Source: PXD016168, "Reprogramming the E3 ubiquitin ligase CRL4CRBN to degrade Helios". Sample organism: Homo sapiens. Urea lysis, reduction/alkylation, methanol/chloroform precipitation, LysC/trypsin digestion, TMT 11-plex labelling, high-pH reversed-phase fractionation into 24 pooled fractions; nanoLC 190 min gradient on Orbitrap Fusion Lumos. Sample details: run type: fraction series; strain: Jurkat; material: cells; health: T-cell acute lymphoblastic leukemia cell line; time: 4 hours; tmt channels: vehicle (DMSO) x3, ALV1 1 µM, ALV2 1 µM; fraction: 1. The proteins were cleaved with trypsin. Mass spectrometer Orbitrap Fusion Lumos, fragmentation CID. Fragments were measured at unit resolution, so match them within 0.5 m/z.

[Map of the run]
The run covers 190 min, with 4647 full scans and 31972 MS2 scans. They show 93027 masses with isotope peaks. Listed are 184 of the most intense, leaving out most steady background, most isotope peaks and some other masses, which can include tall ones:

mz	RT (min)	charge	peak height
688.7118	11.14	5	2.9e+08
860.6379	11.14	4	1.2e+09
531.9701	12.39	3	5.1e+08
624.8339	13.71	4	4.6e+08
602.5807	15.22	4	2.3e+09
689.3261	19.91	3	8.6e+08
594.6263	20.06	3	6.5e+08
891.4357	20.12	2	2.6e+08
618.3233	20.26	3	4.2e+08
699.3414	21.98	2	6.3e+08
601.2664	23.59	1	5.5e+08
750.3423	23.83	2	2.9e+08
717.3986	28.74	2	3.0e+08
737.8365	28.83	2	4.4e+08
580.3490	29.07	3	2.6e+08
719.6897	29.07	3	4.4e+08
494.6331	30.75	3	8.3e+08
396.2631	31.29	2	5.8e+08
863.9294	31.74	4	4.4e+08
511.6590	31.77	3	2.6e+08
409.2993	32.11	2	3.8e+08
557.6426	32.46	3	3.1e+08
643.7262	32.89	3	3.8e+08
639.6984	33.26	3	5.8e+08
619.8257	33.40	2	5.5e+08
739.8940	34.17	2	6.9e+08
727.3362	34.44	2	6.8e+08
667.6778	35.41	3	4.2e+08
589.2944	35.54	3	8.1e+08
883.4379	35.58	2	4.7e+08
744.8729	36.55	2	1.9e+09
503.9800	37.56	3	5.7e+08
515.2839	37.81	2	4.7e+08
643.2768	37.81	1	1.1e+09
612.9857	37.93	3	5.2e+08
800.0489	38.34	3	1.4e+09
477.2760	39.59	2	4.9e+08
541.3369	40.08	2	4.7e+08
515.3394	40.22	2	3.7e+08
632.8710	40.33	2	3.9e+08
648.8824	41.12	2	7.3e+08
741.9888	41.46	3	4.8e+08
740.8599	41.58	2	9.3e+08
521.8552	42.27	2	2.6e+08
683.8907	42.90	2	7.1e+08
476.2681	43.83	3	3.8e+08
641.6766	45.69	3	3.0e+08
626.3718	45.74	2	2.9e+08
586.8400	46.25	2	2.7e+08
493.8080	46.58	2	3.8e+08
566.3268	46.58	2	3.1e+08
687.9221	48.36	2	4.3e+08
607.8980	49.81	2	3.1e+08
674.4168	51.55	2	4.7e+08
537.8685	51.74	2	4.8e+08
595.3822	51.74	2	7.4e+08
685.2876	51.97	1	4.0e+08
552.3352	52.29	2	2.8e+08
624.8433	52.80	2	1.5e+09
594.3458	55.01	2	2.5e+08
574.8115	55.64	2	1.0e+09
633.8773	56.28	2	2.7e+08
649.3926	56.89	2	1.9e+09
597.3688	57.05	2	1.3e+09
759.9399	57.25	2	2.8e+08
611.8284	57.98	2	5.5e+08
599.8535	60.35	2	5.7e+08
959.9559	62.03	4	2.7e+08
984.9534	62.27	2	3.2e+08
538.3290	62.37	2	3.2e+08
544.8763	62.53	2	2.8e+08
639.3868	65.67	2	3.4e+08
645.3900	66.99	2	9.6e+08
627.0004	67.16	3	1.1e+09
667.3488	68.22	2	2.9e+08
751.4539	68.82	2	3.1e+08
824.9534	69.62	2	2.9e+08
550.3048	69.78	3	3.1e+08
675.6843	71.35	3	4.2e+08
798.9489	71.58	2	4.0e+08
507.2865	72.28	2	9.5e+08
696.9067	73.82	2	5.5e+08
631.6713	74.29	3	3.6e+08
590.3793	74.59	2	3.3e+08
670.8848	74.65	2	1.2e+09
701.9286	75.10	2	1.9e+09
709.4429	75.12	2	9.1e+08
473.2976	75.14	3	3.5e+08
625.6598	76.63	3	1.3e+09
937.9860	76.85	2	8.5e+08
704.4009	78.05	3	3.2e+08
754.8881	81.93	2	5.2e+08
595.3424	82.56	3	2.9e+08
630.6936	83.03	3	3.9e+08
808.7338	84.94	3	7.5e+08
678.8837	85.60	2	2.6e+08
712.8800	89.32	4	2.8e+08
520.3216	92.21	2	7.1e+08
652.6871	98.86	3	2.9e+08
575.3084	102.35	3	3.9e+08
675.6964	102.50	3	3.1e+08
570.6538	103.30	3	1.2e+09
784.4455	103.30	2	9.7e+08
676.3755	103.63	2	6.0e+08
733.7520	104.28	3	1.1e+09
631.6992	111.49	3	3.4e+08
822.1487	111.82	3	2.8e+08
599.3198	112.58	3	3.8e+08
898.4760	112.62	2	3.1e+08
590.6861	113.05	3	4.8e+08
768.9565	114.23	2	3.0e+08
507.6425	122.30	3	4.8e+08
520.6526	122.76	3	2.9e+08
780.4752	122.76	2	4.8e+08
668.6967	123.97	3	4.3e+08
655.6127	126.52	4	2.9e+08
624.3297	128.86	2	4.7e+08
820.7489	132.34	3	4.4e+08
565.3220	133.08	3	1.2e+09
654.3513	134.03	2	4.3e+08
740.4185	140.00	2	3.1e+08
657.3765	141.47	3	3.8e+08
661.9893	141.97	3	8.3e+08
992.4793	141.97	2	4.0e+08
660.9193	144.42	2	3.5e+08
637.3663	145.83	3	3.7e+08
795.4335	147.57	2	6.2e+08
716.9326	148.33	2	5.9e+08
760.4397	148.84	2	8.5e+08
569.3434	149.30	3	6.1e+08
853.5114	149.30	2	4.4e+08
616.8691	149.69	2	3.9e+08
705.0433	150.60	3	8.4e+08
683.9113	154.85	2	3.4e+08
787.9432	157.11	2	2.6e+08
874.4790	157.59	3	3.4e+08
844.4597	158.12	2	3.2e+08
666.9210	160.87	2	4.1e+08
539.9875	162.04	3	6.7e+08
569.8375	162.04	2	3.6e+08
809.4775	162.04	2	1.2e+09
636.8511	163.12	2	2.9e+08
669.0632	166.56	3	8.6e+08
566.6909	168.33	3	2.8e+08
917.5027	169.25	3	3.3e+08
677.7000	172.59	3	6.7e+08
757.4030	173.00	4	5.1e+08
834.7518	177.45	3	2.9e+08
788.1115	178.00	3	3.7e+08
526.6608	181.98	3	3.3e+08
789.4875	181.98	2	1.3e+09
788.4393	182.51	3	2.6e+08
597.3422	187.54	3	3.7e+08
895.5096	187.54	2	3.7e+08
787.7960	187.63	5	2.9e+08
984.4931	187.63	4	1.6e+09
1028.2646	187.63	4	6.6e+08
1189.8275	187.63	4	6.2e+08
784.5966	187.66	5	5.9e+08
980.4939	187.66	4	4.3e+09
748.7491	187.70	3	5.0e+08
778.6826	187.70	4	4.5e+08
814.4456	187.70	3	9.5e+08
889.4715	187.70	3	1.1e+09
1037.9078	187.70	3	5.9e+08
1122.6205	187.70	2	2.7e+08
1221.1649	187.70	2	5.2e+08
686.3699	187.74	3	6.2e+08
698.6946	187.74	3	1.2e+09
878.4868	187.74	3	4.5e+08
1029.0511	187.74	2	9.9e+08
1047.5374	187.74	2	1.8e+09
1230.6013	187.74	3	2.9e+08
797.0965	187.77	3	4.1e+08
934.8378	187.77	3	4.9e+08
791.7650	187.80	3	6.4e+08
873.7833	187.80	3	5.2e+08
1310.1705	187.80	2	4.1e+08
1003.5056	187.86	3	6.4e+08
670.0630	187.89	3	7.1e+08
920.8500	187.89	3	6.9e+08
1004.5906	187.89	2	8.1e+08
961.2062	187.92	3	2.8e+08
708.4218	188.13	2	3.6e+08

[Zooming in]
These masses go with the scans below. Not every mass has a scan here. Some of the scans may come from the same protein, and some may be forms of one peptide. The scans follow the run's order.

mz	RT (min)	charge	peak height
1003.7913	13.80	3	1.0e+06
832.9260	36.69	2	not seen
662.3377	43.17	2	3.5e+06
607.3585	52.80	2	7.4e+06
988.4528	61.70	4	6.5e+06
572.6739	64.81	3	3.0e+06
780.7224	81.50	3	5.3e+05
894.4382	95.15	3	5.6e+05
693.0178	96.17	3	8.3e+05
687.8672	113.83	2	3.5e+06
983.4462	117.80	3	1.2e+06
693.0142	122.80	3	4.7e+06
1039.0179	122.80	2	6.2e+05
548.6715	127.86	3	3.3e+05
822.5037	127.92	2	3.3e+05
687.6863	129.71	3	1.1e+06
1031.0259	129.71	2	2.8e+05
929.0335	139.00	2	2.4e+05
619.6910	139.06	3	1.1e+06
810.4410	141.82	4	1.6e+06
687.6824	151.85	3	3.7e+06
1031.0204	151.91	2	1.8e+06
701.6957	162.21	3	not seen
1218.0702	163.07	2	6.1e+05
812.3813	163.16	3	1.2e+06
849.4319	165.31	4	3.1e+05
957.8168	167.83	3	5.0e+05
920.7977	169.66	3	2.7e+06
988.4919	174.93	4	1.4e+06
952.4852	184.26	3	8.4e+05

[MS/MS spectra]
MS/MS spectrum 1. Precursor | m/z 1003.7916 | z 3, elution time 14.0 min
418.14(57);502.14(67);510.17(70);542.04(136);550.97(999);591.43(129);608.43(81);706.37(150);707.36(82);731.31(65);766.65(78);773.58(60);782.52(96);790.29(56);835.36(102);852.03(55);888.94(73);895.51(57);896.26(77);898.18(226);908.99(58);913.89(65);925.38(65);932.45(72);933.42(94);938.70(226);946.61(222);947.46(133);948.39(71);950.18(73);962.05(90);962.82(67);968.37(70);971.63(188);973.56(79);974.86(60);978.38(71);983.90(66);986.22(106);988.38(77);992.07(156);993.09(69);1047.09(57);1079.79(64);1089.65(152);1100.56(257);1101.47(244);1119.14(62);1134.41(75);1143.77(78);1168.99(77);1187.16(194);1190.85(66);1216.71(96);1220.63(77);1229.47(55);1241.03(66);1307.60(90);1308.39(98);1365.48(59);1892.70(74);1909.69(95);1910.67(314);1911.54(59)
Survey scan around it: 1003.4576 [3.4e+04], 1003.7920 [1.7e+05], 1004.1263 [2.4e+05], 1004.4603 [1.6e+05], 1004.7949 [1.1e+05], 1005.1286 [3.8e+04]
Fragment annotation: [(591.43, "y3 +SQK(tmt)"), (706.37, "y4 +D"), (835.36, "y5 +E"), (418.14, "y5++"), (1100.56, "y8 +PPA"), (550.97, "y8++"), (608.43, "y9++ +D"), (766.65, "y12++ +TNT"), (852.03, "y14++ +GN"), (895.51, "y15++ +S"), (938.70, "y16++ +S"), (932.45, "b7"), (1220.63, "b10 +SNS"), (1307.60, "b11 +S"), (790.29, "b14++ +GNT"), (898.18, "b16++ +NT"), (1909.69, "b17 +D"), (1216.71, "y21-H2O++"), (888.94, "b16-H2O++"), (1892.70, "b17-NH3"), (946.61, "b17-H2O++"), (1308.39, "b24-H2O++"), (707.36, "y4 isotope")]
Interpretation: (tmt)-N(deam)GGTNEESNSSGNTNTDPPAEDSQK(tmt)
Match probability: 80%
Also possible: (tmt)-NGGTN(deam)EESNSSGNTNTDPPAEDSQK(tmt) - 10%
Positional isomers that this scan does not fully resolve.

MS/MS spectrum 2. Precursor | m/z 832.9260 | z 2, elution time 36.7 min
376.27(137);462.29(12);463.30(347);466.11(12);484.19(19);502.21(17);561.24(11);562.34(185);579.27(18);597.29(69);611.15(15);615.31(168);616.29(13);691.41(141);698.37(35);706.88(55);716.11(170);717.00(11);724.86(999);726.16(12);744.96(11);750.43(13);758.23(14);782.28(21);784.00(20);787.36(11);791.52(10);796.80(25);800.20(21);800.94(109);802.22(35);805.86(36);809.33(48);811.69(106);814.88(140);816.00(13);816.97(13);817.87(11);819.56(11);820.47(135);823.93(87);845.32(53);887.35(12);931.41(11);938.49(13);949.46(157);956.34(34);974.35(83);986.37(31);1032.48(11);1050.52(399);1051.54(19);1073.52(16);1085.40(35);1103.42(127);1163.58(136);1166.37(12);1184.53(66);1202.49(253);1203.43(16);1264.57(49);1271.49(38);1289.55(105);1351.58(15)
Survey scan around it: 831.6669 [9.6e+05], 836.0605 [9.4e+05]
Fragment annotation: [(376.27, "y1 +K(tmt)"), (463.30, "y2 +S"), (562.34, "y3 +V"), (691.41, "y4 +E"), (820.47, "y5 +E"), (949.46, "y6 +E"), (1050.52, "y7 +T"), (1163.58, "y8 +L"), (1264.57, "y9 +T"), (724.86, "y11++ +PS"), (782.28, "y12++ +D"), (615.31, "b6"), (845.32, "b8 +TE"), (974.35, "b9 +E"), (1103.42, "b10 +E"), (1202.49, "b11 +V"), (1289.55, "b12 +S"), (597.29, "b6-H2O"), (698.37, "b7-H2O"), (956.34, "b9-H2O"), (1085.40, "b10-H2O"), (1184.53, "b11-H2O"), (1271.49, "b12-H2O"), (716.11, "y11-H2O++ or b7"), (823.93, "prec-H2O++"), (616.29, "b6 isotope"), (1051.54, "y7 isotope"), (1203.43, "b11 isotope")]
Interpretation: TDPSTLTEEEVSK(tmt)
Match probability: 99%

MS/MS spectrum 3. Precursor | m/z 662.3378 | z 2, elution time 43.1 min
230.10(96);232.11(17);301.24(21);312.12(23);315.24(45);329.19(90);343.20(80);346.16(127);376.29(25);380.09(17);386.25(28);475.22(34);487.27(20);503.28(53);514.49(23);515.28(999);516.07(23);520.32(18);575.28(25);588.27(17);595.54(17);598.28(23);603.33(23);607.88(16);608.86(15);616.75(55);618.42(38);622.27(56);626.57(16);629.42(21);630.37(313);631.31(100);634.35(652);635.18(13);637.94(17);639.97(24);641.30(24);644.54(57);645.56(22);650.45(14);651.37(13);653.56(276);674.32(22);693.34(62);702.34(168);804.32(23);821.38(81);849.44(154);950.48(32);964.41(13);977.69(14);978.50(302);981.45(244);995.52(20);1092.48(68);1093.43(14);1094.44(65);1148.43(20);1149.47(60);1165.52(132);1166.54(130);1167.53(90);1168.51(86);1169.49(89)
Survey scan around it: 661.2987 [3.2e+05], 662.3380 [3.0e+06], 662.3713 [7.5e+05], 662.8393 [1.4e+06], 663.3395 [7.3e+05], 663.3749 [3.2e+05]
Fragment annotation: [(232.11, "y2 +GR"), (346.16, "y3 +N"), (622.27, "y5 +FE"), (693.34, "y6 +A"), (821.38, "y7 +Q"), (981.45, "y8 +C(cam)"), (343.20, "b1 +(tmt)-L"), (503.28, "b2 +C(cam)"), (631.31, "b3 +Q"), (702.34, "b4 +A"), (849.44, "b5 +F"), (978.50, "b6 +E"), (1092.48, "b7 +N"), (1149.47, "b8 +G"), (329.19, "y3-NH3"), (804.32, "y7-NH3"), (315.24, "a1"), (603.33, "a3"), (674.32, "a4"), (950.48, "a6"), (653.56, "prec-H2O++"), (1093.43, "b7 isotope")]
Interpretation: (tmt)-LC(cam)QAFENGR
Match probability: 99%

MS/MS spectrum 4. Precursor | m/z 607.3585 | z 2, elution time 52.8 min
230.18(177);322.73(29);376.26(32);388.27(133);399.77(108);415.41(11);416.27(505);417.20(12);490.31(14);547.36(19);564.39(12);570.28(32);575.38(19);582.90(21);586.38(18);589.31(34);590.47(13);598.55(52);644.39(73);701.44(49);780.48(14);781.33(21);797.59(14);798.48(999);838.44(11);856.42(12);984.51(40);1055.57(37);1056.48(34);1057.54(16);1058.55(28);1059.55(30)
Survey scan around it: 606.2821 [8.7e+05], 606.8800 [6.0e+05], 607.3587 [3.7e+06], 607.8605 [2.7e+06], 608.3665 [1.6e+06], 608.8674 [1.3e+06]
Fragment annotation: [(376.26, "y1 +K(tmt)"), (490.31, "y2 +N"), (547.36, "y3 +G"), (644.39, "y4 +P"), (322.73, "y4++"), (701.44, "y5 +G"), (798.48, "y6 +P"), (399.77, "y6++"), (416.27, "b1 +(tmt)-W"), (570.28, "b3 +PG"), (838.44, "b6 +PGN"), (388.27, "a1"), (598.55, "prec-H2O++"), (417.20, "b1 isotope")]
Interpretation: (tmt)-WPGPGNK(tmt)
Match probability: 99%

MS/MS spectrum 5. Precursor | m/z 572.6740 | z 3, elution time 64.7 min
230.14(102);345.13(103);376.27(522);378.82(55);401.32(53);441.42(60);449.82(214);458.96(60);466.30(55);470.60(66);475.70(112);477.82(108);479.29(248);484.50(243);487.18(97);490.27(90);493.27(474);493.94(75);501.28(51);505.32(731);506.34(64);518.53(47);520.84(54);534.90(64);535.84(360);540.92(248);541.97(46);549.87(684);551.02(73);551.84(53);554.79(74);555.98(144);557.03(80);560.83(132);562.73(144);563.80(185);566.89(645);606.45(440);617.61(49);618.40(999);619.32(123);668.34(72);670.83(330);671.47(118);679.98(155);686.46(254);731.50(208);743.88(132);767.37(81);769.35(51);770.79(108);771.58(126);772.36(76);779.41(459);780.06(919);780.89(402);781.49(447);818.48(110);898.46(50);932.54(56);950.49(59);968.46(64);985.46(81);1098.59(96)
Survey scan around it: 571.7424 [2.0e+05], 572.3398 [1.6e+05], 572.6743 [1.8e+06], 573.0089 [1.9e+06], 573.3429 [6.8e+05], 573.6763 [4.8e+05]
Fragment annotation: [(376.27, "y1 +K(tmt)"), (505.32, "y2 +E"), (618.40, "y3 +L"), (731.50, "y4 +I"), (818.48, "y5 +S"), (932.54, "y6 +N"), (686.46, "y10++"), (345.13, "b1 +(tmt)-D"), (501.28, "b2 +R"), (898.46, "b6"), (449.82, "b6++"), (985.46, "b7 +S"), (493.27, "b7++"), (1098.59, "b8 +I"), (549.87, "b8++"), (606.45, "b9++ +L"), (670.83, "b10++ +E"), (668.34, "b4-NH3"), (968.46, "b7-NH3"), (484.50, "b7-H2O++"), (540.92, "b8-H2O++"), (566.89, "prec-H2O+++"), (506.34, "y2 isotope"), (619.32, "y3 isotope")]
Interpretation: (tmt)-DRPSVNSILEK(tmt)
Match probability: 99%

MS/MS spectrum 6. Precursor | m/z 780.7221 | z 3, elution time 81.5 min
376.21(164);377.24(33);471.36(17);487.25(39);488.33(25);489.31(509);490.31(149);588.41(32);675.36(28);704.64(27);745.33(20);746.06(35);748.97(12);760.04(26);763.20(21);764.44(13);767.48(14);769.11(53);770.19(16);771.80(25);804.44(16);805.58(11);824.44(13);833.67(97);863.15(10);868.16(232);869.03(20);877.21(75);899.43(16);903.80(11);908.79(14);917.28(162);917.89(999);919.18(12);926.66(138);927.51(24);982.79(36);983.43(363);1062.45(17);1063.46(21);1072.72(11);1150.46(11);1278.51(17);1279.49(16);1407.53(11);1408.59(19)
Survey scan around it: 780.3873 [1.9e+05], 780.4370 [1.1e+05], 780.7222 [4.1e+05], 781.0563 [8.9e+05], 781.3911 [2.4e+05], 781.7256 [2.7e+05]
Fragment annotation: [(376.21, "y1 +K(tmt)"), (489.31, "y2 +L"), (588.41, "y3 +V"), (675.36, "y4 +S"), (487.25, "b2 +(tmt)-EQ"), (899.43, "b6"), (1407.53, "b10"), (769.11, "b11++ +E"), (833.67, "b12++ +E"), (926.66, "b14++ +SV"), (983.43, "b15++ +L"), (868.16, "b13-H2O++"), (917.89, "b14-H2O++"), (377.24, "y1 isotope"), (490.31, "y2 isotope")]
Interpretation: (tmt)-EQPGEEYSEEEESVLK(tmt)
Match probability: 99%

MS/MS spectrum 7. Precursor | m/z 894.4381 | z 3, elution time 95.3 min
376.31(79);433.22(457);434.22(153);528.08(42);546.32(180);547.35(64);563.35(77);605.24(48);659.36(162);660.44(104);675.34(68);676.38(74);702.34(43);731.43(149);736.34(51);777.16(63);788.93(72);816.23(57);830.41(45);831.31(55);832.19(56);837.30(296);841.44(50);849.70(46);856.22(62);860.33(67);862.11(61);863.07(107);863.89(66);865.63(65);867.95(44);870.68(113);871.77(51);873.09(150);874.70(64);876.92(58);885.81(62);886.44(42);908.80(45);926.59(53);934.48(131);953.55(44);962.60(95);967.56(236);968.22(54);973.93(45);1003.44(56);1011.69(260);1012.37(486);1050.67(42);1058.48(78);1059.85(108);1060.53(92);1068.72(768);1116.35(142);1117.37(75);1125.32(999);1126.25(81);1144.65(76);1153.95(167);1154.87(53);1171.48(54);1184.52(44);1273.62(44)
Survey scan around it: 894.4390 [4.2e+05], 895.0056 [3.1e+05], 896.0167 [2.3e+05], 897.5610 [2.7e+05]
Fragment annotation: -
Interpretation: not identified

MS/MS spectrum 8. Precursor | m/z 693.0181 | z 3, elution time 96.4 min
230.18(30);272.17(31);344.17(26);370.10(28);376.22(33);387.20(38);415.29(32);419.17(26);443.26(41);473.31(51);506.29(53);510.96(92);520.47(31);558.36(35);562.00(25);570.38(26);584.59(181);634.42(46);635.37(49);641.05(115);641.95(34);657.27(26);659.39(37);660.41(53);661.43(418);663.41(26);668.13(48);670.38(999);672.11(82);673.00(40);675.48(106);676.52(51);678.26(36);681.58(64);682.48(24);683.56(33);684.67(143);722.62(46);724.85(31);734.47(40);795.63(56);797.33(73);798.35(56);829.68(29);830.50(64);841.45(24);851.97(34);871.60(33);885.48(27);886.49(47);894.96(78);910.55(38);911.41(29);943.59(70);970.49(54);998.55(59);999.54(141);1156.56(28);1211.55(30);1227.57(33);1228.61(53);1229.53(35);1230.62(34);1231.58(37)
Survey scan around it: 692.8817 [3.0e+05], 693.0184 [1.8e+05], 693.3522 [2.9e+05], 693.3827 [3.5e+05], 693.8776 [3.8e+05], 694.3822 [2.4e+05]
Fragment annotation: [(272.17, "y2 +PR"), (419.17, "y3 +M(ox)"), (506.29, "y4 +S"), (634.42, "y5 +Q"), (797.33, "y6 +Y"), (910.55, "y7 +I"), (558.36, "b3 +(tmt)-SLQ"), (510.96, "b7++"), (641.05, "b9++ +FI"), (584.59, "b8++ or y9-H2O++")]
Interpretation: (tmt)-SLQYGNQFIYQSM(ox)PR
Match probability: 99%

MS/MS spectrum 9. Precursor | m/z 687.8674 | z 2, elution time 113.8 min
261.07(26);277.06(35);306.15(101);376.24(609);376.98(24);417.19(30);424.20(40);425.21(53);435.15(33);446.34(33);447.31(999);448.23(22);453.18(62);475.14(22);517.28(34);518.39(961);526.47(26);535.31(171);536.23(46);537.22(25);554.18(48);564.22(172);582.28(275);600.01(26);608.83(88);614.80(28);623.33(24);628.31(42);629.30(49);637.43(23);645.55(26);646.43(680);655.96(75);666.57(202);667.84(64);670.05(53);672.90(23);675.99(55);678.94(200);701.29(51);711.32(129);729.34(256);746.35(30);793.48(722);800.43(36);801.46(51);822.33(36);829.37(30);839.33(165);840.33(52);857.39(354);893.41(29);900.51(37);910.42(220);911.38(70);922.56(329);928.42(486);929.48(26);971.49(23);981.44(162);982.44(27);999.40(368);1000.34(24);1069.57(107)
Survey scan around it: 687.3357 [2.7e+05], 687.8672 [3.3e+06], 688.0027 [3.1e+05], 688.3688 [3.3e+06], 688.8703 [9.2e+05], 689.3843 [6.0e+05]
Fragment annotation: [(376.24, "y1 +K(tmt)"), (447.31, "y2 +A"), (518.39, "y3 +A"), (646.43, "y4 +Q"), (793.48, "y5 +F"), (922.56, "y6 +E"), (1069.57, "y7 +F"), (535.31, "y7++"), (608.83, "y8++ +F"), (637.43, "y9++ +G"), (306.15, "b3 +TGF"), (453.18, "b4 +F"), (582.28, "b5 +E"), (729.34, "b6 +F"), (857.39, "b7 +Q"), (928.42, "b8 +A"), (999.40, "b9 +A"), (435.15, "b4-H2O"), (564.22, "b5-H2O"), (711.32, "b6-H2O"), (839.33, "b7-H2O"), (910.42, "b8-H2O"), (981.44, "b9-H2O"), (425.21, "a4"), (701.29, "a6"), (829.37, "a7"), (971.49, "a9"), (678.94, "prec-H2O++"), (448.23, "y2 isotope"), (929.48, "b8 isotope"), (1000.34, "b9 isotope")]
Interpretation: TGFFEFQAAK(tmt)
Match probability: 99%

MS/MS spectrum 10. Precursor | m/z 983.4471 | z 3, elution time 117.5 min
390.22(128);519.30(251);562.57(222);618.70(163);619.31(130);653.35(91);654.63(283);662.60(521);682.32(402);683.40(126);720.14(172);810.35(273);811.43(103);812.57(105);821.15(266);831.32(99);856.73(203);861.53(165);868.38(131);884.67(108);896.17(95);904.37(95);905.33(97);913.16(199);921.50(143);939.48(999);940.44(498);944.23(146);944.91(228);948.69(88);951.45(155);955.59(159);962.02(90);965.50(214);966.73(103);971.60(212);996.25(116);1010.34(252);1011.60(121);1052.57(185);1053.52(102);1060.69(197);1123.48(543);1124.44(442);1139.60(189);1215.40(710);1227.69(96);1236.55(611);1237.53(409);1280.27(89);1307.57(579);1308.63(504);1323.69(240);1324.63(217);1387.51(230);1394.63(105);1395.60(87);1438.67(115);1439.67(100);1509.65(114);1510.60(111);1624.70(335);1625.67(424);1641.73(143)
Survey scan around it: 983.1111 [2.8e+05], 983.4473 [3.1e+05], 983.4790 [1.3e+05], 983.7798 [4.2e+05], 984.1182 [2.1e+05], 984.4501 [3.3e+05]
Fragment annotation: [(390.22, "y3 +NTR"), (519.30, "y4 +E"), (682.32, "y5 +Y"), (810.35, "y6 +Q"), (939.48, "y7 +E"), (1052.57, "y8 +I"), (1139.60, "y9 +S"), (1323.69, "y11 +PS"), (662.60, "y11++"), (1438.67, "y12 +D"), (720.14, "y12++"), (821.15, "y14++ +SD"), (856.73, "y15++ +A"), (913.16, "y16++ +L"), (1010.34, "b6"), (1123.48, "b7 +I"), (1236.55, "b8 +L"), (1307.57, "b9 +A"), (1394.63, "b10 +S"), (1509.65, "b11 +D"), (1624.70, "b12 +D"), (861.53, "b13++ +P"), (948.69, "b15++ +SS"), (1215.40, "b19++"), (653.35, "y11-H2O++"), (1060.69, "b17-H2O++"), (683.40, "y5 isotope"), (811.43, "y6 isotope"), (940.44, "y7 isotope"), (1053.52, "y8 isotope"), (1124.44, "b7 isotope"), (1237.53, "b8 isotope"), (1308.63, "b9 isotope"), (1324.63, "y11 isotope"), (1395.60, "b10 isotope"), (1439.67, "y12 isotope"), (1510.60, "b11 isotope")]
Interpretation: (tmt)-EYEEDDILASDDPSSIEQYENTR via the M+1 peak
Match probability: 99%

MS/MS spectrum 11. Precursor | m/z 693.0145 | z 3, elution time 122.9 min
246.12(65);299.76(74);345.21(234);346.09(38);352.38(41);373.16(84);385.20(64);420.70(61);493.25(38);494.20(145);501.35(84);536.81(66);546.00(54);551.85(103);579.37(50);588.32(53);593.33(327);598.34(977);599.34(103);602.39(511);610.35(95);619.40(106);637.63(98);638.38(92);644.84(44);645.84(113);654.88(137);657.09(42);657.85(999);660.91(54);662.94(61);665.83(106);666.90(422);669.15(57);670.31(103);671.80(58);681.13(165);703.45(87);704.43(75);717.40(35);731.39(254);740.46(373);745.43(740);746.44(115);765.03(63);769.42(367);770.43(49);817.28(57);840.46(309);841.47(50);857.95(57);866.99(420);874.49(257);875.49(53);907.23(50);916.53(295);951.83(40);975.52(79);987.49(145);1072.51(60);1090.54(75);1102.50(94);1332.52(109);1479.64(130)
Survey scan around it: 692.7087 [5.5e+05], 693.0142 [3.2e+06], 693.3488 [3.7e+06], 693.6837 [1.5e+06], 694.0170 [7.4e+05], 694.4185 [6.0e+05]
Fragment annotation: [(246.12, "y2 +AR"), (345.21, "y3 +V"), (501.35, "y5 +GV"), (598.34, "y6 +P"), (299.76, "y6++"), (745.43, "y7 +F"), (373.16, "y7++"), (874.49, "y8 +E"), (975.52, "y9 +T"), (1090.54, "y10 +D"), (546.00, "y10++"), (619.40, "y11++ +M(ox)"), (654.88, "y12++ +A"), (670.31, "b3 +(tmt)-YNY"), (769.42, "b4 +V"), (840.46, "b5 +A"), (987.49, "b6 +M(ox)"), (494.20, "b6++"), (1102.50, "b7 +D"), (551.85, "b7++"), (602.39, "b8++ +T"), (1332.52, "b9 +E"), (666.90, "b9++"), (1479.64, "b10 +F"), (740.46, "b10++"), (817.28, "b12++ +PG"), (866.99, "b13++ +V"), (916.53, "b14++ +V"), (1072.51, "y10-H2O"), (536.81, "y10-H2O++"), (610.35, "y11-H2O++"), (645.84, "y12-H2O++"), (593.33, "b8-H2O++"), (657.85, "b9-H2O++"), (731.39, "b10-H2O++"), (857.95, "b13-H2O++"), (599.34, "y6 isotope"), (746.44, "y7 isotope"), (770.43, "b4 isotope"), (841.47, "b5 isotope"), (875.49, "y8 isotope")]
Interpretation: (tmt)-YNYVAM(ox)DTEFPGVVAR
Match probability: 99%

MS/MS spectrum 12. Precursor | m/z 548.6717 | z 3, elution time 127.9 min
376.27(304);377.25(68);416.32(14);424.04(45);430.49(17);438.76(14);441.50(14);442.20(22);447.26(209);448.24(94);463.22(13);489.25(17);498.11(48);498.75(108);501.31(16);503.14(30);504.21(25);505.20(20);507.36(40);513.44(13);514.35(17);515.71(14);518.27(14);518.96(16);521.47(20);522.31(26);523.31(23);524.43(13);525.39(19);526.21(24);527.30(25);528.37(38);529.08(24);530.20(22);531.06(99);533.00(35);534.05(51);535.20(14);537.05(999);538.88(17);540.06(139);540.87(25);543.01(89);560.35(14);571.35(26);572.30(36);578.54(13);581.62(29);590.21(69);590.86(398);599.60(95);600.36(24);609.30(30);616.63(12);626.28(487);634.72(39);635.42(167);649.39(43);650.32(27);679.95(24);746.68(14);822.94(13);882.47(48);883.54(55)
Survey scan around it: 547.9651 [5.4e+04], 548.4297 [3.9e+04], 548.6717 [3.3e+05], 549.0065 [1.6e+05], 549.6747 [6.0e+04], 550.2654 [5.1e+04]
Fragment annotation: [(376.27, "y1 +K(tmt)"), (447.26, "y2 +A"), (649.39, "y4 +TT"), (537.05, "y8++"), (571.35, "b3 +(tmt)-EVL"), (882.47, "b6 +PVD"), (498.75, "b7++ +I"), (599.60, "b9++ +TT"), (540.06, "b8-H2O++"), (543.01, "prec-H2O+++"), (377.25, "y1 isotope")]
Interpretation: (tmt)-EVLPVDITTAK(tmt)
Match probability: 98%

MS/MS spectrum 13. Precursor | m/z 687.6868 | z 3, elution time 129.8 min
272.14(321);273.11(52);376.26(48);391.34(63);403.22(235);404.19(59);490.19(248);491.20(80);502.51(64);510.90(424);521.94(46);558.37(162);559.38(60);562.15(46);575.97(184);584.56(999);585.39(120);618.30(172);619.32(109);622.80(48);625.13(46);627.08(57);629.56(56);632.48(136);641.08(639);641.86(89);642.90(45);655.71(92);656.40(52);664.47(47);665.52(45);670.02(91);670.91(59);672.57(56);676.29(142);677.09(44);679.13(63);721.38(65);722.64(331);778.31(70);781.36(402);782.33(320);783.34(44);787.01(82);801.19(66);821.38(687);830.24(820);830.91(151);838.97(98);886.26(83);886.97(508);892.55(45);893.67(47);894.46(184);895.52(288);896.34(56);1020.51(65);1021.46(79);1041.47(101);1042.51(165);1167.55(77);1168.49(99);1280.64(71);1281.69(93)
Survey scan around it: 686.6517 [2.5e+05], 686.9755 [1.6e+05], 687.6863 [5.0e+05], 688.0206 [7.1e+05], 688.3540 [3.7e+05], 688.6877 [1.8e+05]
Against scan 8, the neutral mass is about 15.99 Da lighter. Shared peaks include that scan's b3, b7++, b9++ and y2. Moved by the same mass: that scan's y3 to 403.22, y4 to 490.19, y5 to 618.30, y6 to 781.36, y7 to 894.46.
Fragment annotation: [(272.14, "y2 +PR"), (403.22, "y3 +M"), (490.19, "y4 +S"), (618.30, "y5 +Q"), (781.36, "y6 +Y"), (391.34, "y6++"), (894.46, "y7 +I"), (1041.47, "y8 +F"), (558.37, "b3 +(tmt)-SLQ"), (721.38, "b4 +Y"), (778.31, "b5 +G"), (892.55, "b6 +N"), (1020.51, "b7 +Q"), (510.90, "b7++"), (1167.55, "b8 +F"), (584.56, "b8++"), (1280.64, "b9 +I"), (641.08, "b9++"), (722.64, "b10++ +Y"), (830.24, "b12++ +QS"), (895.52, "b13++ +M"), (404.19, "y3 isotope"), (491.20, "y4 isotope"), (559.38, "b3 isotope")]
Interpretation: (tmt)-SLQYGNQFIYQSMPR
Match probability: 99%

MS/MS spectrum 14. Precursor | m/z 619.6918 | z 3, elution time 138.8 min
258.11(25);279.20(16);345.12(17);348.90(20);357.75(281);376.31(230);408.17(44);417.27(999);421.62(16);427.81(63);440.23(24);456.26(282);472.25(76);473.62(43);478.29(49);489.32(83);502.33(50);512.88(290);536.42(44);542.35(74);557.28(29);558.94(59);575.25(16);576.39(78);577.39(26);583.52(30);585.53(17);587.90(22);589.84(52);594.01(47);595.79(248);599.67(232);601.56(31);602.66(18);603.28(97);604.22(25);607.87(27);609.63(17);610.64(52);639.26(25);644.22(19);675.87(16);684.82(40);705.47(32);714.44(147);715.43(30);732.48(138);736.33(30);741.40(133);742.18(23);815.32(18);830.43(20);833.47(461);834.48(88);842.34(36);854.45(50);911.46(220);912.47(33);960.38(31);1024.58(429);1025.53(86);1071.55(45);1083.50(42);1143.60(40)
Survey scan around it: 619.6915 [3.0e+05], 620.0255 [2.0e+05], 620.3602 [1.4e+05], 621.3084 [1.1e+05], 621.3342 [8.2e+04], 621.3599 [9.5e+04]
Fragment annotation: [(376.31, "y1 +K(tmt)"), (489.32, "y2 +I"), (576.39, "y3 +S"), (736.33, "y4 +C(cam)"), (833.47, "y5 +P"), (417.27, "y5++"), (502.33, "y7++ +GL"), (558.94, "y8++ +I"), (854.45, "b6"), (427.81, "b6++"), (911.46, "b7 +G"), (456.26, "b7++"), (1024.58, "b8 +L"), (512.88, "b8++"), (684.82, "b11++ +PC(cam)S"), (732.48, "b12-H2O++"), (741.40, "b5 or b12++"), (577.39, "y3 isotope"), (834.48, "y5 isotope"), (912.47, "b7 isotope"), (1025.53, "b8 isotope")]
Interpretation: (tmt)-EGPVEIGLPC(cam)SIK(tmt)
Match probability: 99%

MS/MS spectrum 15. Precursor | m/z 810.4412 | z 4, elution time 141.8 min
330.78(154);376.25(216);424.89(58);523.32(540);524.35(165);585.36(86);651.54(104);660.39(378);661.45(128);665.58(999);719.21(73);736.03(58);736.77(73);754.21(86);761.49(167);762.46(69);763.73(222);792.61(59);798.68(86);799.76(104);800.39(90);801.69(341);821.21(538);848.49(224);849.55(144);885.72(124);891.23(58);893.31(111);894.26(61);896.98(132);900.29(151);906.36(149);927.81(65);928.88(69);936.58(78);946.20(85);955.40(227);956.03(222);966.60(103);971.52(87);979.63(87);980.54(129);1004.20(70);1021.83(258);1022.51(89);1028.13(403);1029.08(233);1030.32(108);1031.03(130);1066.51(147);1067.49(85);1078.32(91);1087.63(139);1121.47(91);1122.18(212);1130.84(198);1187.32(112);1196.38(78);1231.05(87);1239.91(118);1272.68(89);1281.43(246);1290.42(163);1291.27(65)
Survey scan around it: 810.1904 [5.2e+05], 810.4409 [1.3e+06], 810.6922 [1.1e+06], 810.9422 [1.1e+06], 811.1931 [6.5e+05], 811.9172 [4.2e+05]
Fragment annotation: [(376.25, "y1 +K(tmt)"), (523.32, "y2 +F"), (660.39, "y3 +H"), (330.78, "y3++"), (761.49, "y4 +T"), (848.49, "y5 +S"), (424.89, "y5++"), (979.63, "y6 +M"), (1066.51, "y7 +S"), (799.76, "y13++"), (885.72, "y20+++"), (585.36, "b3 +(tmt)-LLE"), (665.58, "b7++"), (763.73, "b9++ +PV"), (821.21, "b10++ +D"), (893.31, "b12++ +GS"), (936.58, "b13++ +S"), (1031.03, "b15++ +ST"), (1130.84, "b17++ +LS"), (1196.38, "b18++ +M"), (1239.91, "b19++ +S"), (1290.42, "b20++ +T"), (1078.32, "b16-H2O++"), (1187.32, "b18-H2O++"), (524.35, "y2 isotope"), (661.45, "y3 isotope"), (1067.49, "y7 isotope")]
Interpretation: (tmt)-LLELC(cam)NK(tmt)PVDGSSSTLSMSTHFK(tmt)
Match probability: 99%

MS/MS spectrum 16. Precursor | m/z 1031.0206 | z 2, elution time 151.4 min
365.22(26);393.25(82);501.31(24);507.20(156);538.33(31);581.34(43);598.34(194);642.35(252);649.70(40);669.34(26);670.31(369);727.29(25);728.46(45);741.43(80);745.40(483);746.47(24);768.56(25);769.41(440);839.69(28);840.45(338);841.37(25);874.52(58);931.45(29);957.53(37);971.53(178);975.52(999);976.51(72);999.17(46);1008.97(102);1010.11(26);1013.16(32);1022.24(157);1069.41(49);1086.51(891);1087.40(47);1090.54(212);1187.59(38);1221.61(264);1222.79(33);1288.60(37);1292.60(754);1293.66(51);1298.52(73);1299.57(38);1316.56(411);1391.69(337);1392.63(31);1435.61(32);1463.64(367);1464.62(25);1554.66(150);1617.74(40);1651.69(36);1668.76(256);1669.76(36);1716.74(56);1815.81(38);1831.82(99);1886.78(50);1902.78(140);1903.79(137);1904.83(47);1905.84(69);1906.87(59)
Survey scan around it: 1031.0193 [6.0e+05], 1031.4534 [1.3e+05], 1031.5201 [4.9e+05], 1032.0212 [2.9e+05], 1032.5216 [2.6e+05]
Relative to scan 11, the neutral mass is about 16.00 Da lighter. Shared peaks include scan 11's b4, b5, y5, y6, y7, y8, y9 and y10. Shifted by that mass: scan 11's b6 to 971.53, b7 to 1086.51, b9 to 1316.56, b10 to 1463.64.
Fragment annotation: [(501.31, "y5"), (598.34, "y6 +P"), (745.40, "y7 +F"), (874.52, "y8 +E"), (975.52, "y9 +T"), (1090.54, "y10 +D"), (1221.61, "y11 +M"), (1292.60, "y12 +A"), (1391.69, "y13 +V"), (1554.66, "y14 +Y"), (1668.76, "y15 +N"), (393.25, "b1 +(tmt)-Y"), (507.20, "b2 +N"), (670.31, "b3 +Y"), (769.41, "b4 +V"), (840.45, "b5 +A"), (971.53, "b6 +M"), (1086.51, "b7 +D"), (1187.59, "b8 +T"), (1316.56, "b9 +E"), (1463.64, "b10 +F"), (1617.74, "b12 +PG"), (1716.74, "b13 +V"), (1815.81, "b14 +V"), (1886.78, "b15 +A"), (581.34, "y6-NH3"), (728.46, "y7-NH3"), (957.53, "y9-H2O"), (1651.69, "y15-NH3"), (1069.41, "b7-NH3"), (1298.52, "b9-H2O"), (365.22, "a1"), (642.35, "a3"), (741.43, "a4"), (1288.60, "a9"), (1435.61, "a10"), (1022.24, "prec-H2O++"), (746.47, "y7 isotope"), (841.37, "b5 isotope"), (976.51, "y9 isotope"), (1087.40, "b7 isotope"), (1222.79, "y11 isotope"), (1293.66, "y12 isotope"), (1392.63, "y13 isotope"), (1464.62, "b10 isotope"), (1669.76, "y15 isotope")]
Interpretation: (tmt)-YNYVAMDTEFPGVVAR
Match probability: 99%

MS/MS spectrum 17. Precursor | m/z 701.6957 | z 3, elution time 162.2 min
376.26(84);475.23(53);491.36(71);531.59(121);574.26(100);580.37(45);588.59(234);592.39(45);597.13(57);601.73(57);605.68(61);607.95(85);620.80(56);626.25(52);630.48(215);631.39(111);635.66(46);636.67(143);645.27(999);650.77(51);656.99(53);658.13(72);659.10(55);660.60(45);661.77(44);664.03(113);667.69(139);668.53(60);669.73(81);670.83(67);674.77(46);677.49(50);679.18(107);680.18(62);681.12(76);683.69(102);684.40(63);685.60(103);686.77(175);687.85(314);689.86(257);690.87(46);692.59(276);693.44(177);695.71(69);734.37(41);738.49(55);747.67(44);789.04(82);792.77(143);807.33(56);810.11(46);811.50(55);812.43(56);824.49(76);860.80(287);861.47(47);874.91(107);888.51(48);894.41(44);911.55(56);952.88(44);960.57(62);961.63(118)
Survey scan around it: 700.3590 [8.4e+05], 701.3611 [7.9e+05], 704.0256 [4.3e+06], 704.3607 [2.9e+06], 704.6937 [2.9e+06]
Fragment annotation: -
Interpretation: no reliable match

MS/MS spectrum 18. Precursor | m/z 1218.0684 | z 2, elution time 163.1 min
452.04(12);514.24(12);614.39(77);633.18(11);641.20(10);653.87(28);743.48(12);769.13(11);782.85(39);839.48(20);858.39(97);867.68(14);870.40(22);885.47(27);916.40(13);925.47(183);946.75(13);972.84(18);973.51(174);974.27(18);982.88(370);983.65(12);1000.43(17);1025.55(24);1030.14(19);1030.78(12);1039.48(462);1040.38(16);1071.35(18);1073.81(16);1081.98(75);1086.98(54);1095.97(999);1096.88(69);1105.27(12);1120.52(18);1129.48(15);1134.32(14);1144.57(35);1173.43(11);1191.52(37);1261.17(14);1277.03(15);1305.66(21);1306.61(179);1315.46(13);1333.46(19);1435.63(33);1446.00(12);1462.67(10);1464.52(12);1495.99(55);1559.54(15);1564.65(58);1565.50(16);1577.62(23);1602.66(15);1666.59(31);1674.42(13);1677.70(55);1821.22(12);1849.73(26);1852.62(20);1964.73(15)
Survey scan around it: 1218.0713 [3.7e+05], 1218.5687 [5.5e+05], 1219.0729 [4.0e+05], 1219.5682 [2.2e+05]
Fragment annotation: [(1577.62, "y14"), (614.39, "b3 +(tmt)-RID"), (858.39, "b5 +ED"), (973.51, "b6 +D"), (1191.52, "b8 +FA"), (1306.61, "b9 +D"), (653.87, "b9++"), (1435.63, "b10 +E"), (1564.65, "b11 +E"), (782.85, "b11++"), (1677.70, "b12 +L"), (1849.73, "b14 +GD"), (925.47, "b14++"), (982.88, "b15++ +D"), (1039.48, "b16++ +L"), (1095.97, "b17++ +L"), (1144.57, "b18++ +P"), (1086.98, "b17-H2O++"), (1565.50, "b11 isotope")]
Interpretation: (tmt)-RIDEDDFADEELGDDLLPE
Match probability: 99%

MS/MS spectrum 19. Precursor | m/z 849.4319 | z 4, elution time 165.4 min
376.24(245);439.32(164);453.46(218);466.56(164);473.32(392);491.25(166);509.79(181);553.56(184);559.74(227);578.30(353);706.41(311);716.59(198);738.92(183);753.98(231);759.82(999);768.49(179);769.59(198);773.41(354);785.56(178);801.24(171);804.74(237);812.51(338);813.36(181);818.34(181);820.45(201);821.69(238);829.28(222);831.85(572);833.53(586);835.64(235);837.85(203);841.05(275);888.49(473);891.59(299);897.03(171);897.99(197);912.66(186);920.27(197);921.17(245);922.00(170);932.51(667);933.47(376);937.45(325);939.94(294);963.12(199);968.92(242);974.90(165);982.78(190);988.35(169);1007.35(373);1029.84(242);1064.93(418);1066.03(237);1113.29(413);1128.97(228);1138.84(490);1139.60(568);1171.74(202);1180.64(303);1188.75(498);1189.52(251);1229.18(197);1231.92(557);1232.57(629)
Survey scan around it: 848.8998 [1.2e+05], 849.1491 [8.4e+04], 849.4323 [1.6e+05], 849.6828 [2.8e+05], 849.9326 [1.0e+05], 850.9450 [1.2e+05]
Fragment annotation: [(376.24, "y1 +K(tmt)"), (491.25, "y2 +D"), (578.30, "y3 +S"), (706.41, "y4 +Q"), (932.51, "y6 +PE"), (1188.75, "y17++"), (768.49, "b5"), (453.46, "b6++ +H"), (509.79, "b7++ +L"), (553.56, "b8++ +S"), (716.59, "b10++ +YY"), (1029.84, "b15++"), (1064.93, "b16++ +A"), (1138.84, "b17++ +M(ox)"), (1231.92, "b18++ +W"), (821.69, "b18+++"), (897.03, "b20+++ +PE"), (818.34, "y5-NH3"), (835.64, "y5 or y12-NH3++"), (933.47, "y6 isotope")]
Interpretation: (tmt)-DLVPNHLSYYLYNHVAM(ox)WPEQSDK(tmt) via the M+1 peak
Match probability: 99%

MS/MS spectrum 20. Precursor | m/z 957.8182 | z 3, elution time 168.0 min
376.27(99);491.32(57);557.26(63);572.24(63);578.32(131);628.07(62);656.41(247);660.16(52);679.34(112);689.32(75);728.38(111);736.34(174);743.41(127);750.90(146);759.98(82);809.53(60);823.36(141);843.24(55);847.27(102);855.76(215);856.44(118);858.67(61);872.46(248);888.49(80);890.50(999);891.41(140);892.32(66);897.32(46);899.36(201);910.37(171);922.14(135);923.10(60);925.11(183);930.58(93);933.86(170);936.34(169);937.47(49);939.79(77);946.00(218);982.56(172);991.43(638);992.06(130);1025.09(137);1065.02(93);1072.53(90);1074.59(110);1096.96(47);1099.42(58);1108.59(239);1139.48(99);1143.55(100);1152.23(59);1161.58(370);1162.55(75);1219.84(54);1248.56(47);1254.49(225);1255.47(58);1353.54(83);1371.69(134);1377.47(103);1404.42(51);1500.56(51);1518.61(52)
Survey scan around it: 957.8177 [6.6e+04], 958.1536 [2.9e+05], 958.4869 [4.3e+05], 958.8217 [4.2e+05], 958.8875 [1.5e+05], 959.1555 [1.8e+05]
Fragment annotation: [(376.27, "y1 +K(tmt)"), (491.32, "y2 +D"), (578.32, "y3 +S"), (679.34, "y4 +T"), (736.34, "y5 +G"), (823.36, "y6 +S"), (910.37, "y7 +S"), (1139.48, "y9 +ND"), (1254.49, "y10 +D"), (1353.54, "y11 +V"), (1500.56, "y12 +M(ox)"), (855.76, "y14++ +PI"), (899.36, "y15++ +S"), (991.43, "y17++ +PS"), (1065.02, "y18++ +F"), (1108.59, "y19++ +S"), (557.26, "b3 +(tmt)-VDL"), (656.41, "b4 +V"), (743.41, "b5 +S"), (890.50, "b6 +F"), (1074.59, "b8 +PS"), (1161.58, "b9 +S"), (1371.69, "b11 +PI"), (1518.61, "b12 +M(ox)"), (759.98, "b12++"), (809.53, "b13++ +V"), (1025.09, "b17++"), (1096.96, "b19++ +SG"), (1248.56, "b22++ +TSD"), (933.86, "y16-H2O++"), (982.56, "y17-H2O++"), (1099.42, "y19-H2O++"), (872.46, "b6-H2O"), (1143.55, "b9-H2O"), (750.90, "y12++ or b12-H2O++"), (891.41, "b6 isotope"), (1162.55, "b9 isotope"), (1255.47, "y10 isotope")]
Interpretation: (tmt)-VDLVSFPSSPIM(ox)VDNDSSGTSDK(tmt)
Match probability: 99%

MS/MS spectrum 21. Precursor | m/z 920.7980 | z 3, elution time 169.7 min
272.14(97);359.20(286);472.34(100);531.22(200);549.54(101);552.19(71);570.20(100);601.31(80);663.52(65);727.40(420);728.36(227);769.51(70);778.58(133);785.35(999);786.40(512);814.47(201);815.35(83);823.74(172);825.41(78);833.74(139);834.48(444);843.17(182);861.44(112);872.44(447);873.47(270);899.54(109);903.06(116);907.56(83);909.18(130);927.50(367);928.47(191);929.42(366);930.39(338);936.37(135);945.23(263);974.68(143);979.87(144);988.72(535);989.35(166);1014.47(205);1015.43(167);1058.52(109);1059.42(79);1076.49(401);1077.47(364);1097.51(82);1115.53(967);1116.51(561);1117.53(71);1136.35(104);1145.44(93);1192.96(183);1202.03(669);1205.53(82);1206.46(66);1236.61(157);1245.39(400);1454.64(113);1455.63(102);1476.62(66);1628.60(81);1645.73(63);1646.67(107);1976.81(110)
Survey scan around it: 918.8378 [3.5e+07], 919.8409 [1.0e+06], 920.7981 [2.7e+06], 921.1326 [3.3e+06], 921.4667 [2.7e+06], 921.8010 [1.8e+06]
Fragment annotation: [(272.14, "y2 +PR"), (472.34, "y4 +LS"), (601.31, "y5 +E"), (785.35, "y7 +PS"), (872.44, "y8 +S"), (929.42, "y9 +G"), (1076.49, "y10 +F"), (1205.53, "y11 +E"), (1645.73, "y15"), (823.74, "y15++"), (531.22, "b3 +(tmt)-EGD"), (727.40, "b5 +PV"), (814.47, "b6 +S"), (927.50, "b7 +L"), (1014.47, "b8 +S"), (663.52, "b11++ +TPL"), (1454.64, "b12 +E"), (778.58, "b13++ +T"), (843.17, "b14++ +E"), (945.23, "b16++ +FG"), (988.72, "b17++ +S"), (1145.44, "b20++ +PSE"), (1245.39, "b22++ +LS"), (1097.51, "b9-H2O"), (769.51, "b13-H2O++"), (907.56, "b15-H2O++"), (899.54, "a7"), (359.20, "y3 or b1"), (1115.53, "b9 or y21++"), (1202.03, "y23++ or b21++"), (728.36, "b5 isotope"), (786.40, "y7 isotope"), (815.35, "b6 isotope"), (873.47, "y8 isotope"), (928.47, "b7 isotope"), (1015.43, "b8 isotope"), (1206.46, "y11 isotope"), (1455.63, "b12 isotope")]
Interpretation: (tmt)-EGDPVSLSTPLETEFGSPSELSPR
Match probability: 99%

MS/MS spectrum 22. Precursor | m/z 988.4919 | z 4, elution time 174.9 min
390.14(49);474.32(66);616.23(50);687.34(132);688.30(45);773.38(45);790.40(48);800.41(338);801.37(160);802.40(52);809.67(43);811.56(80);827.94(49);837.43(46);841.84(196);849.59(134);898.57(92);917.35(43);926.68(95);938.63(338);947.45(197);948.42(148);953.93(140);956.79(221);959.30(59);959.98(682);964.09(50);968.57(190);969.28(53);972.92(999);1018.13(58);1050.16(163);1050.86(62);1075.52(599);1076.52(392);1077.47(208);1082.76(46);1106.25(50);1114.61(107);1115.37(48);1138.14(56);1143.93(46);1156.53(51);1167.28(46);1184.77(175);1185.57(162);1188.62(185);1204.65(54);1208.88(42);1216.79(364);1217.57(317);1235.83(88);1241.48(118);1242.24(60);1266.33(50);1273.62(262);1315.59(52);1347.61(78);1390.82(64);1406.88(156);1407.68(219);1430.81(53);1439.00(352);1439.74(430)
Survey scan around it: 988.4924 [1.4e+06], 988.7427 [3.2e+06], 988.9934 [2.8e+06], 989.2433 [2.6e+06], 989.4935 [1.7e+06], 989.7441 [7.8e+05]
Fragment annotation: -
Interpretation: none found

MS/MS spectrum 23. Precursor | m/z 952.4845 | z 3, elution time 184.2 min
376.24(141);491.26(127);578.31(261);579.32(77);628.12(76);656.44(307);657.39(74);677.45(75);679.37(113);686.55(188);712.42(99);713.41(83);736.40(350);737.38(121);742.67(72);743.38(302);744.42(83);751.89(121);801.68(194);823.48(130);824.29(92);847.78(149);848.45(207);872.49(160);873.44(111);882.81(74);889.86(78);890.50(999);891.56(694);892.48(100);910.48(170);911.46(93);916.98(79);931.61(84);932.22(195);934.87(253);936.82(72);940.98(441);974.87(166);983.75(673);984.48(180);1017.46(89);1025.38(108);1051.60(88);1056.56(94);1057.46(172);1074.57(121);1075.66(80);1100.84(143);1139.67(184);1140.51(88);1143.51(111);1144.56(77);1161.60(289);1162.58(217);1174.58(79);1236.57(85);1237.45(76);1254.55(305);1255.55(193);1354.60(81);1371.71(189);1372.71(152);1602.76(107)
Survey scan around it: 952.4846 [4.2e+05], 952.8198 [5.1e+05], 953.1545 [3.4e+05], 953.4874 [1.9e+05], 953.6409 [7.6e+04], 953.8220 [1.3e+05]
Compared with scan 20, this peptide measures about 16.00 Da lighter. Shared peaks include that scan's y1, y2, y3, y4, y5, y6, y7 and y10. Moved by the same mass, divided by the ion's charge: scan 20's b12++ to 751.89, b13++ to 801.68, b17++ to 1017.46, y14++ to 847.78, y17++ to 983.75.
Fragment annotation: [(376.24, "y1 +K(tmt)"), (491.26, "y2 +D"), (578.31, "y3 +S"), (679.37, "y4 +T"), (736.40, "y5 +G"), (823.48, "y6 +S"), (910.48, "y7 +S"), (1025.38, "y8 +D"), (1254.55, "y10 +DN"), (628.12, "y10++"), (847.78, "y14++"), (934.87, "y16++ +SS"), (983.75, "y17++ +P"), (1057.46, "y18++ +F"), (1100.84, "y19++ +S"), (656.44, "b4"), (890.50, "b6 +SF"), (1074.57, "b8 +PS"), (1161.60, "b9 +S"), (1371.71, "b11 +PI"), (686.55, "b11++"), (751.89, "b12++ +M"), (801.68, "b13++ +V"), (1017.46, "b17++"), (1236.57, "y10-H2O"), (872.49, "b6-H2O"), (1056.56, "b8-H2O"), (1143.51, "b9-H2O"), (1051.60, "b18-H2O++"), (1139.67, "b20++ or y9"), (579.32, "y3 isotope"), (657.39, "b4 isotope"), (737.38, "y5 isotope"), (873.44, "b6-H2O isotope"), (911.46, "y7 isotope"), (1075.66, "b8 isotope"), (1144.56, "b9-H2O isotope"), (1162.58, "b9 isotope"), (1237.45, "y10-H2O isotope"), (1255.55, "y10 isotope"), (1372.71, "b11 isotope")]
Interpretation: (tmt)-VDLVSFPSSPIMVDNDSSGTSDK(tmt)
Match probability: 99%

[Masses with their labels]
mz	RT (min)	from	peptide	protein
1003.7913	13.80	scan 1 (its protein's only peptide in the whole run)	(tmt)-N(deam)GGTNEESNSSGNTNTDPPAEDSQK(tmt) (site uncertain)	TGS1 (rests on one peptide)
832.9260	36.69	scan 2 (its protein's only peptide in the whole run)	TDPSTLTEEEVSK(tmt)	MTHFD1L (rests on one peptide)
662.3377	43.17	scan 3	(tmt)-LC(cam)QAFENGR	GMIP
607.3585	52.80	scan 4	(tmt)-WPGPGNK(tmt)	ZC3H8
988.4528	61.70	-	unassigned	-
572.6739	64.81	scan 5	(tmt)-DRPSVNSILEK(tmt)	NEK1
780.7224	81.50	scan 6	(tmt)-EQPGEEYSEEEESVLK(tmt)	NEK1
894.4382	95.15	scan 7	unassigned	-
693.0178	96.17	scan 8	(tmt)-SLQYGNQFIYQSM(ox)PR	ATR
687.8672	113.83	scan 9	TGFFEFQAAK(tmt)	LARS1
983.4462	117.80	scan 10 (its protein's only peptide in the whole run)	(tmt)-EYEEDDILASDDPSSIEQYENTR via the M+1 peak	TGS1 (rests on one peptide)
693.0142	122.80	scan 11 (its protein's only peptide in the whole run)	(tmt)-YNYVAM(ox)DTEFPGVVAR	CNOT7 (rests on one peptide)
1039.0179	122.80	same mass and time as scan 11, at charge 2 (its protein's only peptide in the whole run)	(tmt)-YNYVAM(ox)DTEFPGVVAR	CNOT7 (rests on one peptide)
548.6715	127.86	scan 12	(tmt)-EVLPVDITTAK(tmt)	SPDL1
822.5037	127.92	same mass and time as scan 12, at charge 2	(tmt)-EVLPVDITTAK(tmt)	SPDL1
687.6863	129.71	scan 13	(tmt)-SLQYGNQFIYQSMPR	ATR
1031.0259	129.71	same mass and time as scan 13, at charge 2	(tmt)-SLQYGNQFIYQSMPR	ATR
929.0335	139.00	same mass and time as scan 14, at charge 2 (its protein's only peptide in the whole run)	(tmt)-EGPVEIGLPC(cam)SIK(tmt)	PRKCQ (rests on one peptide)
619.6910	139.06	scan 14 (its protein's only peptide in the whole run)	(tmt)-EGPVEIGLPC(cam)SIK(tmt)	PRKCQ (rests on one peptide)
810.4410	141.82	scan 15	(tmt)-LLELC(cam)NK(tmt)PVDGSSSTLSMSTHFK(tmt)	ATR
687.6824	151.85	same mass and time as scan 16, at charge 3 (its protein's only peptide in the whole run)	(tmt)-YNYVAMDTEFPGVVAR	CNOT7 (rests on one peptide)
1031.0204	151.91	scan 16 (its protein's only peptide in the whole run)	(tmt)-YNYVAMDTEFPGVVAR	CNOT7 (rests on one peptide)
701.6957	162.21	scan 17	unassigned	-
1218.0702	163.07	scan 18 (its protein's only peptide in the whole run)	(tmt)-RIDEDDFADEELGDDLLPE	IFT88 (rests on one peptide)
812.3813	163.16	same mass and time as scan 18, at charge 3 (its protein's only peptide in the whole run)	(tmt)-RIDEDDFADEELGDDLLPE	IFT88 (rests on one peptide)
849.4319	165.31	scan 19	(tmt)-DLVPNHLSYYLYNHVAM(ox)WPEQSDK(tmt) via the M+1 peak	LARS1
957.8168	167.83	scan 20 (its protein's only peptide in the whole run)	(tmt)-VDLVSFPSSPIM(ox)VDNDSSGTSDK(tmt)	TGS1 (rests on one peptide)
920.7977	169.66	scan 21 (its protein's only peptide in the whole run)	(tmt)-EGDPVSLSTPLETEFGSPSELSPR	WRAP53 (rests on one peptide)
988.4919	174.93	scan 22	unassigned	-
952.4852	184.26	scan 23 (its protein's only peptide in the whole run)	(tmt)-VDLVSFPSSPIMVDNDSSGTSDK(tmt)	TGS1 (rests on one peptide)

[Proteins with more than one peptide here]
- Scans 1, 10, 20 and 23: 3 peptides of Trimethylguanosine synthase (TGS1, Q96RS0). These scans cover residues 145-167, 290-312 and 367-391 of its 853 residues.
- Scans 5 and 6: 2 peptides of Serine/threonine-protein kinase Nek1 (NEK1, Q96PY6). These scans cover residues 245-255 and 1119-1134 of its 1258 residues.
- Scans 8, 13 and 15: 2 peptides of Serine/threonine-protein kinase ATR (ATR, Q13535). These scans cover residues 2075-2089 and 2222-2244 of its 2644 residues.
- Scans 9 and 19: 2 peptides of Leucine--tRNA ligase, cytoplasmic (LARS1, Q9P2J5). These scans cover residues 676-699 and 823-832 of its 1176 residues.